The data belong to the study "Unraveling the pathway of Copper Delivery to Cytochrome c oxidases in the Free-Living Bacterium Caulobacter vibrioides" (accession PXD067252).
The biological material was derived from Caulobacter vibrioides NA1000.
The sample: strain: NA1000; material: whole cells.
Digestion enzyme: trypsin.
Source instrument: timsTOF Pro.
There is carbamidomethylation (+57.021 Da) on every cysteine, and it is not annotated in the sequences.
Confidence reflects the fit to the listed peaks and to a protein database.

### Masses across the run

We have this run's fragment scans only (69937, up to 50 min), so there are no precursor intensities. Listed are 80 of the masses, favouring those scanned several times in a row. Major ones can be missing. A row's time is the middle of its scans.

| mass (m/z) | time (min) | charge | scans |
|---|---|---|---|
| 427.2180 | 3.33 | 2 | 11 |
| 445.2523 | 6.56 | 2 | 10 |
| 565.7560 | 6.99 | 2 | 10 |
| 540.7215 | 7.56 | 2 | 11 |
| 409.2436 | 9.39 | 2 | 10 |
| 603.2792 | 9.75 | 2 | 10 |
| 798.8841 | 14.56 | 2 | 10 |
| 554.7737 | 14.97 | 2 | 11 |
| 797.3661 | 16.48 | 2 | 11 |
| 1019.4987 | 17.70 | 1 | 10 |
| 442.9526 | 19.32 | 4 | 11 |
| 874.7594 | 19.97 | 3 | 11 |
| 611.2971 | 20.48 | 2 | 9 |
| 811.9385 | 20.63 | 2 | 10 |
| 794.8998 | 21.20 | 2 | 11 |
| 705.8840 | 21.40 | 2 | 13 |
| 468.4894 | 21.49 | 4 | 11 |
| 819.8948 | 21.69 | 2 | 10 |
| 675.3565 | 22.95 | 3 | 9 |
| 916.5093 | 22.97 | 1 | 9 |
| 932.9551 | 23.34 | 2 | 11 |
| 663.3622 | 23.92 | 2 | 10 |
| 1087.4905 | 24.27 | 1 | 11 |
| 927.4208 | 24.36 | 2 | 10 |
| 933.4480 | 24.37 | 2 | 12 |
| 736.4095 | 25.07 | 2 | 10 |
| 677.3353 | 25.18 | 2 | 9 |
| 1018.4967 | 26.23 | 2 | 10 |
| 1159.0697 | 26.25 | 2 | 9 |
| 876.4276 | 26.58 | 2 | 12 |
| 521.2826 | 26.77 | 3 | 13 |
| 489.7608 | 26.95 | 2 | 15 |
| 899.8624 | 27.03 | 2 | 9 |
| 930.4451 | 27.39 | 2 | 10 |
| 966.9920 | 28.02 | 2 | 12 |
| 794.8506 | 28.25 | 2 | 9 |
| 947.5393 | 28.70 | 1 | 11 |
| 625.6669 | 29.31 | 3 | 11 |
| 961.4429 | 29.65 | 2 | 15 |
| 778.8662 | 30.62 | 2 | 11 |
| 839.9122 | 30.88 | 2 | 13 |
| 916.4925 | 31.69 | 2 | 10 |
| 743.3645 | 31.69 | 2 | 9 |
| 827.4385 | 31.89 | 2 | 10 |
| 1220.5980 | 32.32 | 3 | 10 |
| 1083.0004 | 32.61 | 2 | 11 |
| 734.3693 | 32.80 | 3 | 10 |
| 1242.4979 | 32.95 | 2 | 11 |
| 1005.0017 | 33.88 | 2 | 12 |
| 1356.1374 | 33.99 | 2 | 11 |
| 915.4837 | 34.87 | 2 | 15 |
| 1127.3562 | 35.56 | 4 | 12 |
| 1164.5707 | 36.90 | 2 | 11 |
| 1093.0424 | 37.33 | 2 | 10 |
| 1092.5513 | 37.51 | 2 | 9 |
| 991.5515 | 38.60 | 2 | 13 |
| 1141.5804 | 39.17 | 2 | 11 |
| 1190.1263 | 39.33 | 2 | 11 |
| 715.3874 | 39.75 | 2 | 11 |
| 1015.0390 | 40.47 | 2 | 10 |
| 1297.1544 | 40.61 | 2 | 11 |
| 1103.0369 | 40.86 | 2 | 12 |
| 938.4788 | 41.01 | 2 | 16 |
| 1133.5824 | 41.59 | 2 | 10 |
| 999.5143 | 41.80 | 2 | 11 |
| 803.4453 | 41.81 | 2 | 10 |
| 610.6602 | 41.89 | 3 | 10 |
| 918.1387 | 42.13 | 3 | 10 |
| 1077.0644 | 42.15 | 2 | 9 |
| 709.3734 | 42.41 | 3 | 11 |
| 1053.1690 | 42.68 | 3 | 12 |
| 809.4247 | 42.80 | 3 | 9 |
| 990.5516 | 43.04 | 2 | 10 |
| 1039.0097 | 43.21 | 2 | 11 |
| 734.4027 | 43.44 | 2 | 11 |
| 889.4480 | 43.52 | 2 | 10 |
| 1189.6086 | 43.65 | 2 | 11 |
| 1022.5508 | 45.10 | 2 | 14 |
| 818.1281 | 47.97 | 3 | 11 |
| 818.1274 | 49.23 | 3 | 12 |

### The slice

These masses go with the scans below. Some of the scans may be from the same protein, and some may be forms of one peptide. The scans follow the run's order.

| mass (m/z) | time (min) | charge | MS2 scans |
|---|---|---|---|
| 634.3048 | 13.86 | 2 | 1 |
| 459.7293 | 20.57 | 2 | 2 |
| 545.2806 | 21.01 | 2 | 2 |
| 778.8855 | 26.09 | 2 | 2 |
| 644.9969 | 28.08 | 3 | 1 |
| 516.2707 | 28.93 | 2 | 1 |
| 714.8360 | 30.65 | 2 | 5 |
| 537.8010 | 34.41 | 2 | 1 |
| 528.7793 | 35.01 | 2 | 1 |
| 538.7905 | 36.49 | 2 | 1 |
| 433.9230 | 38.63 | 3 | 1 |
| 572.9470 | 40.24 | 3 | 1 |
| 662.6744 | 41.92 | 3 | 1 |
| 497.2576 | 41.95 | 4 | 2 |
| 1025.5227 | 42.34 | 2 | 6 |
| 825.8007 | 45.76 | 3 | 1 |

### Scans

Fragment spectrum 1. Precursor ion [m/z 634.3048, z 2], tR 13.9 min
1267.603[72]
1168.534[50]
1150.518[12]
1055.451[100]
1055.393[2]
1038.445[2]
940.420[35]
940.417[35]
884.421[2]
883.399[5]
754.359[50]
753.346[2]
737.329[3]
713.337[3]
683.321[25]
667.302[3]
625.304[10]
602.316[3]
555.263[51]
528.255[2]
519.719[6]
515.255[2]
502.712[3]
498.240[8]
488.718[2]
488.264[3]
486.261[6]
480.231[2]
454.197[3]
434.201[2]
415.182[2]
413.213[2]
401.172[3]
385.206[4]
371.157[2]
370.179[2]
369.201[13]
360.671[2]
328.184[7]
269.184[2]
Interpretation: VLDGEAQGEGHR
P(correct): 99%
Other contenders: n/a
Fragment matches:
328.184: b3+
369.201: y3+
385.206: b4+
415.182: internal LDGE
480.231: y4-H2O+
498.240: y4+
519.719: y10-NH3++
555.263: y5+
625.304: precursor-H2O++
683.321: y6+
737.329: y7-NH3+
753.346: b8-NH3+
754.359: y7+
883.399: y8+
940.420: y9+
1055.451: y10+
1150.518: y11-H2O+
1168.534: y11+
1267.603: precursor+

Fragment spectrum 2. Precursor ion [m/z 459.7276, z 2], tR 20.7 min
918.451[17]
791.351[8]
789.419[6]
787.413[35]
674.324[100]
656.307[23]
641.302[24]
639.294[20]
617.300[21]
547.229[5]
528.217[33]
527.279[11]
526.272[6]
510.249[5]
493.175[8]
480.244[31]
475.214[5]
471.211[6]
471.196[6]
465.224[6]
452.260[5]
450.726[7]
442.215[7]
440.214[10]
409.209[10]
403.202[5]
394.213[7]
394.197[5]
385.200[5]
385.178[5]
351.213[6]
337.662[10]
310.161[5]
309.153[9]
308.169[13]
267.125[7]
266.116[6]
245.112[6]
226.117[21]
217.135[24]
Interpretation: MLGHAFDK
P(correct): 99%
Other contenders: n/a
Fragment matches:
217.135: a2+
245.112: y2-NH3+
308.169: internal LGH
309.153: y5++
337.662: y6++
385.200: y7-H2O++
394.213: y7++
409.209: y3+
450.726: precursor-H2O++
471.196: internal HAFD
480.244: y4+
510.249: b5+
617.300: y5+
656.307: y6-H2O+
674.324: y6+
787.413: y7+
918.451: precursor+

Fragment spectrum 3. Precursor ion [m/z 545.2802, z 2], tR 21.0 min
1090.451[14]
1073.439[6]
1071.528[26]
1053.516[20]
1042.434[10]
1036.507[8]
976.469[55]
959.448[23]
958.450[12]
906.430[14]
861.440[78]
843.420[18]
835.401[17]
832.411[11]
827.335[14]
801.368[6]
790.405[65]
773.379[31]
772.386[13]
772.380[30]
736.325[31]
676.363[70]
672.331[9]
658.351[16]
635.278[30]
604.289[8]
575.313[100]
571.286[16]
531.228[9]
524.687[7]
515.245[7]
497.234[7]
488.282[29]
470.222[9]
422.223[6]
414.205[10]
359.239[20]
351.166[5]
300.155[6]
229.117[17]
Interpretation: LDANTSEAIR
P(correct): 99%
Other contenders: n/a
Fragment matches:
229.117: b2+
300.155: b3+
359.239: y3+
422.223: y8-H2O++
488.282: y4+
497.234: b5-H2O+
515.245: b5+
575.313: y5+
658.351: y6-H2O+
676.363: y6+
772.386: y7-H2O+
773.379: y7-NH3+
790.405: y7+
861.440: y8+
958.450: y9-H2O+
959.448: y9-NH3+
976.469: y9+

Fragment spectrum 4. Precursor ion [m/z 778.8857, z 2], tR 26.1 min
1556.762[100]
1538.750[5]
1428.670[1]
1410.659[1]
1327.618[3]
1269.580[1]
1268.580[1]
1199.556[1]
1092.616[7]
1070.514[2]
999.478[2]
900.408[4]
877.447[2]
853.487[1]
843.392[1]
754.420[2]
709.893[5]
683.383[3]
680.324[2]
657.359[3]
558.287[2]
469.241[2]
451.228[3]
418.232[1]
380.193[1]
Interpretation: KTQEAVGYFDEAAK
P(correct): 99%
Other contenders: n/a
Fragment matches:
418.232: y4+
469.241: b4-H2O+
558.287: b5+
657.359: b6+
680.324: y6+
843.392: y7+
877.447: b8+
900.408: y8+
999.478: y9+
1070.514: y10+
1199.556: y11+
1268.580: b11+
1269.580: b11+ iso1
1327.618: y12+
1410.659: b13+
1428.670: y13+
1556.762: precursor+

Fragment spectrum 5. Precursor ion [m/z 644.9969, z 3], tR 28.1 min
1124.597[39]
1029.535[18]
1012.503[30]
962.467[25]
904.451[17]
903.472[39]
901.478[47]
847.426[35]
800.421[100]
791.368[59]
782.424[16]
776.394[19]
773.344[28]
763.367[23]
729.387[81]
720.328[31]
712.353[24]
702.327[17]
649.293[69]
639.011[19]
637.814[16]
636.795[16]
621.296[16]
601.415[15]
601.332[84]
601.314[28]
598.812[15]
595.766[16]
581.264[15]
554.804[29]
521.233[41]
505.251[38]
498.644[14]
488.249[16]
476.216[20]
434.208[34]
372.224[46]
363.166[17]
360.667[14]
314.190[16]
Interpretation: ASQAYQAALQTAQTQGPAK
P(correct): 99%
Other contenders: n/a
Fragment matches:
363.166: internal QAY
372.224: y4+
521.233: b5+
598.812: y12-NH3++
601.332: y6+
621.296: a6+
649.293: b6+
702.327: b7-H2O+
712.353: y7-NH3+
720.328: b7+
729.387: y7+
763.367: a8+
773.344: b8-H2O+
782.424: y8-H2O+
791.368: b8+
800.421: y8+
901.478: y9+
904.451: b9+
1012.503: y10-NH3+
1029.535: y10+
1124.597: y11-H2O+

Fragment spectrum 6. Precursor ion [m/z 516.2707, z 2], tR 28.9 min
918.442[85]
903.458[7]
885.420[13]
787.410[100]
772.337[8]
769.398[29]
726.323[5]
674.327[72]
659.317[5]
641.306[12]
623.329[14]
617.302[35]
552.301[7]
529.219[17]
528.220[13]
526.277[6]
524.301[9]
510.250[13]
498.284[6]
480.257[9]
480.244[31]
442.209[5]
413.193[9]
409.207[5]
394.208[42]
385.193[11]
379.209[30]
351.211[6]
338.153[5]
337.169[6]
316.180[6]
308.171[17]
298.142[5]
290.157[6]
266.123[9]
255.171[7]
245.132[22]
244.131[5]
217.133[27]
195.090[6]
Relative to scan 2, this peptide measures about 113.09 Da heavier. Shared peaks include that scan's y3+, y4+, y5+, y6+, y7+ and y7++. Shifted by that mass: that scan's b5+ to 623.329 (b6+ here).
Interpretation: LMLGHAFDK
P(correct): 99%
Other contenders: n/a
Fragment matches:
217.133: a2+
244.131: y2-H2O+
245.132: b2+
266.123: internal GHA
308.171: internal LGH
379.209: internal LGHA
394.208: y7++
409.207: y3+
413.193: internal GHAF
480.244: y4+
524.301: a5+
552.301: b5+
617.302: y5+
623.329: b6+
674.327: y6+
769.398: y7-H2O+
787.410: y7+
885.420: b8+
918.442: y8+

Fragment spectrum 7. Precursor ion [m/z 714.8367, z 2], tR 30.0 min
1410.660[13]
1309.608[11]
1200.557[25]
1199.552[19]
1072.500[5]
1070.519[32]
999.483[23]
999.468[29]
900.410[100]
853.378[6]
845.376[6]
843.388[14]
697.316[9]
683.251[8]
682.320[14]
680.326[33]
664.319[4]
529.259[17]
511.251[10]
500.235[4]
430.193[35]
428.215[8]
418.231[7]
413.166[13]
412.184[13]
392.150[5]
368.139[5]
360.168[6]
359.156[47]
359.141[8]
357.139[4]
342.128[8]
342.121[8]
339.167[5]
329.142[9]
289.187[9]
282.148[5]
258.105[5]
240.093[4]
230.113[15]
Against scan 4, this peptide measures about 128.10 Da lighter. Shared peaks include scan 4's y4+, y6+, y7+, y8+, y9+, y10+ and y11+. Moved by the same mass: scan 4's b5+ to 430.193 (b4+ here), b6+ to 529.259 (b5+ here).
Interpretation: TQEAVGYFDEAAK
P(correct): 99%
Other contenders: n/a
Fragment matches:
230.113: b2+
289.187: y3+
342.128: b3-NH3+
359.156: b3+
412.184: b4-H2O+
413.166: b4-NH3+
418.231: y4+
428.215: internal QEAV
430.193: b4+
500.235: y9++
511.251: b5-H2O+
529.259: b5+
664.319: y12++
680.326: y6+
843.388: y7+
900.410: y8+
999.483: y9+
1070.519: y10+
1199.552: y11+
1200.557: y11+ iso1
1309.608: y12-H2O+

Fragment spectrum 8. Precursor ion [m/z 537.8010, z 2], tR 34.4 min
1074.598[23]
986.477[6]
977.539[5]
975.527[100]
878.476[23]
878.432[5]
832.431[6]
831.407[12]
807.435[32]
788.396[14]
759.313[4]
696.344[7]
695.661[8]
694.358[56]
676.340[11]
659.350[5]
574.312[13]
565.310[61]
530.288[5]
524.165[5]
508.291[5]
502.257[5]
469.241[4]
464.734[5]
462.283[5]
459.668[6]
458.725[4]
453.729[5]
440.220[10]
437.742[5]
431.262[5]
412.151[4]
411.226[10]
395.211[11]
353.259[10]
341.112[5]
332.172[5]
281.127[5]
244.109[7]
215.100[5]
Interpretation: VPALEGLGYR
P(correct): 99%
Other contenders: n/a
Fragment matches:
395.211: y3+
411.226: internal PALE
508.291: y4+
565.310: y5+
676.340: y6-H2O+
694.358: y6+
807.435: y7+
878.476: y8+
975.527: y9+
1074.598: precursor+

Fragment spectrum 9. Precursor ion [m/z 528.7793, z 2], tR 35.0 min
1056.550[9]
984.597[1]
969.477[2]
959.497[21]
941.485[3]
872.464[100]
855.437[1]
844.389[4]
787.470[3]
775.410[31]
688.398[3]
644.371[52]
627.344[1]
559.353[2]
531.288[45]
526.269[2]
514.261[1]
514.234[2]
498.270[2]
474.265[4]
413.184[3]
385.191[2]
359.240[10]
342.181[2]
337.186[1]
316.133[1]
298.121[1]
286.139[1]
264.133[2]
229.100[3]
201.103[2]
Interpretation: PSPMIGDLAR
P(correct): 99%
Other contenders: n/a
Fragment matches:
201.103: internal PM-CO
229.100: internal PM
264.133: b3-H2O+
286.139: internal IGD
298.121: internal SPM-H2O
316.133: internal SPM
342.181: internal PMI
359.240: y3+
385.191: a4+
413.184: b4+
474.265: y4+
498.270: a5+
514.234: internal PMIGD
514.261: y5-NH3+
526.269: b5+
531.288: y5+
627.344: y6-NH3+
644.371: y6+
775.410: y7+
855.437: y8-NH3+
872.464: y8+
941.485: y9-H2O+
959.497: y9+
1056.550: precursor+

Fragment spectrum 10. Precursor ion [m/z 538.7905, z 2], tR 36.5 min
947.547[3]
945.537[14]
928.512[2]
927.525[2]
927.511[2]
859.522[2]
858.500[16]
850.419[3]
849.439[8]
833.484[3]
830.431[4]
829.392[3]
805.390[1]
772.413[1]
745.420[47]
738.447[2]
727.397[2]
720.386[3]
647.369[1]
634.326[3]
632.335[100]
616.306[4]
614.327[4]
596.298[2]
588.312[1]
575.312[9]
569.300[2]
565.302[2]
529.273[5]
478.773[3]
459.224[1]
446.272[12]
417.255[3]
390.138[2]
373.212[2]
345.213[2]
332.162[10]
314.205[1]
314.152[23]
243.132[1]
Interpretation: none found

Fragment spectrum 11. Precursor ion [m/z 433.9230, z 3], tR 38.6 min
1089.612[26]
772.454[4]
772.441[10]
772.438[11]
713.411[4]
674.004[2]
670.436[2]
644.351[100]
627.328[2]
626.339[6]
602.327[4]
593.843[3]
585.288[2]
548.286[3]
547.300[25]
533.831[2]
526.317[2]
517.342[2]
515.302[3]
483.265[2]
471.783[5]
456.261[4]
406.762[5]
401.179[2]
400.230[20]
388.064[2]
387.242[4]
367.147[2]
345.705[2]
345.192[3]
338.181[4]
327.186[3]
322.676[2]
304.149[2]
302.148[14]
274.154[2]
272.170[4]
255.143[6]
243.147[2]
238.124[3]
Interpretation: LPFGLKPFGAPR
P(correct): 99%
Other contenders: n/a
Fragment matches:
255.143: y2-NH3+
272.170: y2+
274.154: y5++
302.148: internal PFG
322.676: y6++
400.230: y4+
471.783: y9++
547.300: y5+
593.843: y11++
627.328: y6-NH3+
644.351: y6+
772.441: y7+
1089.612: y10+

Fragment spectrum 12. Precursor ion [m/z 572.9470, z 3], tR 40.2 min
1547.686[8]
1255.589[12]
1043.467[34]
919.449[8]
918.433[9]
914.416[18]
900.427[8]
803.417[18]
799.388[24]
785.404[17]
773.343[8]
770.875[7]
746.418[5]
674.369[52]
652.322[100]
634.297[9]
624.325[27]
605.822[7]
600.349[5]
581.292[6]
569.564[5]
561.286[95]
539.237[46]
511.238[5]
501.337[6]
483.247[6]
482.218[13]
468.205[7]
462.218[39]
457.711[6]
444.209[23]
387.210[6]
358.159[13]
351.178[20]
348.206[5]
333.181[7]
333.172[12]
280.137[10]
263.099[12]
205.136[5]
Interpretation: AAHAMGLFDELVEEGK
P(correct): 99%
Other contenders: n/a
Fragment matches:
263.099: internal FD
280.137: b3+
333.172: b4-H2O+
333.181: y3+
351.178: b4+
358.159: internal DEL
444.209: y4-H2O+
457.711: b9++
462.218: y4+
482.218: b5+
539.237: b6+
561.286: y5+
581.292: y10-NH3++
624.325: a7+
652.322: b7+
674.369: y6+
785.404: y7-H2O+
799.388: b8+
803.417: y7+
900.427: y8-H2O+
914.416: b9+
918.433: y8+
1043.467: b10+
1255.589: b12+

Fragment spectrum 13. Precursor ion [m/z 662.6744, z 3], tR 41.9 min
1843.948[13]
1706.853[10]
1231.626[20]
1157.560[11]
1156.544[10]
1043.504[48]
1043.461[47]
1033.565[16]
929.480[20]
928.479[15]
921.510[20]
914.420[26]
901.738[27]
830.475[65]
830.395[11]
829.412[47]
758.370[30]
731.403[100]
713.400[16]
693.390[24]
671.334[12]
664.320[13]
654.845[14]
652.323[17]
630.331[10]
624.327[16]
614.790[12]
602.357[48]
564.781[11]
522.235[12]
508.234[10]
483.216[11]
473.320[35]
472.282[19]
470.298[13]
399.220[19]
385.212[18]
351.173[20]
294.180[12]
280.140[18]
Against scan 12, the neutral mass is about 269.18 Da heavier. Shared peaks include scan 12's b3+, b4+, b7+, b9+ and b10+. Shifted by that mass: scan 12's y3+ to 602.357 (y5+ here), y4+ to 731.403 (y6+ here), y5+ to 830.475 (y7+ here).
Interpretation: AAHAMGLFDELVEEGKLR
P(correct): 99%
Other contenders: n/a
Fragment matches:
280.140: b3+
351.173: b4+
472.282: y8++
473.320: y4+
522.235: b10++
602.357: y5+
624.327: a7+
652.323: b7+
713.400: y6-H2O+
731.403: y6+
830.475: y7+
914.420: b9+
1043.461: b10+
1156.544: b11+
1843.948: y16+

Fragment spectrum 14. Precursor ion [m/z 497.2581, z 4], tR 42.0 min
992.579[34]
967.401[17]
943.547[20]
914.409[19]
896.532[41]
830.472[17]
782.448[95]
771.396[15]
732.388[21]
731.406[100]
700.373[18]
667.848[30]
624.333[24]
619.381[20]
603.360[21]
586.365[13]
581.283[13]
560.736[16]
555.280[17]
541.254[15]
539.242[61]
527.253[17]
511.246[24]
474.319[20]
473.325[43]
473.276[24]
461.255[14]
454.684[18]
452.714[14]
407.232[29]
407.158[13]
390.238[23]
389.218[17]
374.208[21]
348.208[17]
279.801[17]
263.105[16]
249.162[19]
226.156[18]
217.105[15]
Same neutral mass as scan 13, in a different charge state and at about the same time. Shared peaks include that scan's b9+, y4+, y6+ and y7+.
Interpretation: AAHAMGLFDELVEEGKLR
P(correct): 90%
Other contenders: n/a
Fragment matches:
407.232: y7-NH3++
473.325: y4+
511.246: a6+
539.242: b6+
667.848: y11++
731.406: y6+
830.472: y7+
914.409: b9+
943.547: y8+

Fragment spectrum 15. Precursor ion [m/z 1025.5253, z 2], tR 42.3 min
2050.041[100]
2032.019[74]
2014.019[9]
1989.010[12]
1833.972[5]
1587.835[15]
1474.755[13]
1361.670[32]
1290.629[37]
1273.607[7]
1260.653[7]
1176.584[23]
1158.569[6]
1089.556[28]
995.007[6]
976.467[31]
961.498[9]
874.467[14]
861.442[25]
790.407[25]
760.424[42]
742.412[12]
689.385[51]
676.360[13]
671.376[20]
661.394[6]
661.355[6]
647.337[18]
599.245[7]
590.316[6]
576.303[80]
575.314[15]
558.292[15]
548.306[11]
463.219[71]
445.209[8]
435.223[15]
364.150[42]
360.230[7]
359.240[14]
Against scan 3, this peptide measures about 960.49 Da heavier. Recurring here: scan 3's y3+, y5+, y6+, y7+, y8+ and y9+. Shifted by that mass: that scan's b3+ to 1260.653 (b12+ here).
Interpretation: SEFVILANSLDANTSEAIR
P(correct): 99%
Other contenders: n/a
Fragment matches:
359.240: y3+
360.230: internal FVI
364.150: b3+
435.223: a4+
445.209: b4-H2O+
463.219: b4+
548.306: a5+
558.292: b5-H2O+
575.314: y5+
576.303: b5+
661.394: a6+
671.376: b6-H2O+
676.360: y6+
689.385: b6+
742.412: b7-H2O+
760.424: b7+
790.407: y7+
861.442: y8+
874.467: b8+
961.498: b9+
976.467: y9+
1089.556: y10+
1158.569: y11-H2O+
1176.584: y11+
1260.653: b12+
1273.607: y12-NH3+
1290.629: y12+
1361.670: y13+
1474.755: y14+
1587.835: y15+
1833.972: y17+
2050.041: precursor+

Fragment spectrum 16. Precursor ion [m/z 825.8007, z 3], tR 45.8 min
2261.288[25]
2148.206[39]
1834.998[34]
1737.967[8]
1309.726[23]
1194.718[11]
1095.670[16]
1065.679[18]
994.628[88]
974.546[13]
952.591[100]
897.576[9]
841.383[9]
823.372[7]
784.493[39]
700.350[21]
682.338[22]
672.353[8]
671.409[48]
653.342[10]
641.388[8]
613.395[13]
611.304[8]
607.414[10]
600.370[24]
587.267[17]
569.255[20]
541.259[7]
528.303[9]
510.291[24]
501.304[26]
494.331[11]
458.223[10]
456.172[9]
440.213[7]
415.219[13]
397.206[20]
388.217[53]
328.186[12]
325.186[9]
Interpretation: DVISLLPHTFGEATPLLAVLPSGK
P(correct): 99%
Other contenders: n/a
Fragment matches:
328.186: b3+
388.217: y4+
397.206: b4-H2O+
415.219: b4+
494.331: internal PLLAV
501.304: y5+
510.291: b5-H2O+
528.303: b5+
600.370: y6+
607.414: internal PLLAVL
613.395: a6+
641.388: b6+
671.409: y7+
784.493: y8+
897.576: y9+
974.546: y19++
994.628: y10+
1095.670: y11+
1737.967: y17+
1834.998: y18+
2148.206: y21+
2261.288: y22+

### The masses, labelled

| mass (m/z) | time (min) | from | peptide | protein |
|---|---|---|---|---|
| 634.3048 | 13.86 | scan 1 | VLDGEAQGEGHR | Sphingosine kinase/diacylglycerol kinase-related protein (A0A0H3C600) |
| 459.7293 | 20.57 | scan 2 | MLGHAFDK | Ribosomal-protein-alanine acetyltransferase (A0A0H3C652) |
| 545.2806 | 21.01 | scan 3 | LDANTSEAIR | Conserved hypothetical membrane protein (A0A0H3C8N5) |
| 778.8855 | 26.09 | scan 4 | KTQEAVGYFDEAAK | Conserved hypothetical membrane protein (A0A0H3C8N5) |
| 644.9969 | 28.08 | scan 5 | ASQAYQAALQTAQTQGPAK | Conserved hypothetical membrane protein (A0A0H3C8N5) |
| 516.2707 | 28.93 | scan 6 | LMLGHAFDK | Ribosomal-protein-alanine acetyltransferase (A0A0H3C652) |
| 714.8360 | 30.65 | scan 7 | TQEAVGYFDEAAK | Conserved hypothetical membrane protein (A0A0H3C8N5) |
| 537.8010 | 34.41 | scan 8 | VPALEGLGYR | Sphingosine kinase/diacylglycerol kinase-related protein (A0A0H3C600) |
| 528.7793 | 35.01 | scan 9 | PSPMIGDLAR | Conserved hypothetical membrane protein (A0A0H3C8N5) |
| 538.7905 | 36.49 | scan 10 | unknown | - |
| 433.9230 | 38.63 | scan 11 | LPFGLKPFGAPR | Sphingosine kinase/diacylglycerol kinase-related protein (A0A0H3C600) |
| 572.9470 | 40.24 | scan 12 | AAHAMGLFDELVEEGK | fadJ |
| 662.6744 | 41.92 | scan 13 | AAHAMGLFDELVEEGKLR | fadJ |
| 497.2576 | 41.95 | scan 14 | AAHAMGLFDELVEEGKLR | fadJ |
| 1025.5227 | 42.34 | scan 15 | SEFVILANSLDANTSEAIR | Conserved hypothetical membrane protein (A0A0H3C8N5) |
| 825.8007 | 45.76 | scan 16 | DVISLLPHTFGEATPLLAVLPSGK | Sphingosine kinase/diacylglycerol kinase-related protein (A0A0H3C600) |

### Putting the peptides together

- Scans 1, 8, 11 and 16: 4 peptides of Sphingosine kinase/diacylglycerol kinase-related protein (CCNA_01218, A0A0H3C600). These scans cover residues 90-113, 220-231, 242-253 and 281-290 of its 330 residues.
- Scans 2 and 6: 2 peptides of Ribosomal-protein-alanine acetyltransferase (CCNA_00727, A0A0H3C652). These scans cover residues 118-126 of its 198 residues.
- Scans 3, 4, 5, 7, 9 and 15: 6 peptides of Conserved hypothetical membrane protein (CCNA_01724, A0A0H3C8N5). These scans cover residues 56-74, 107-120, 123-132 and 185-203 of its 250 residues.
- Scans 12, 13 and 14: 2 peptides of Multifunctional fatty acid oxidation complex subunit alpha FadJ (fadJ, A0A0H3CEI3). These scans cover residues 170-187 of its 696 residues.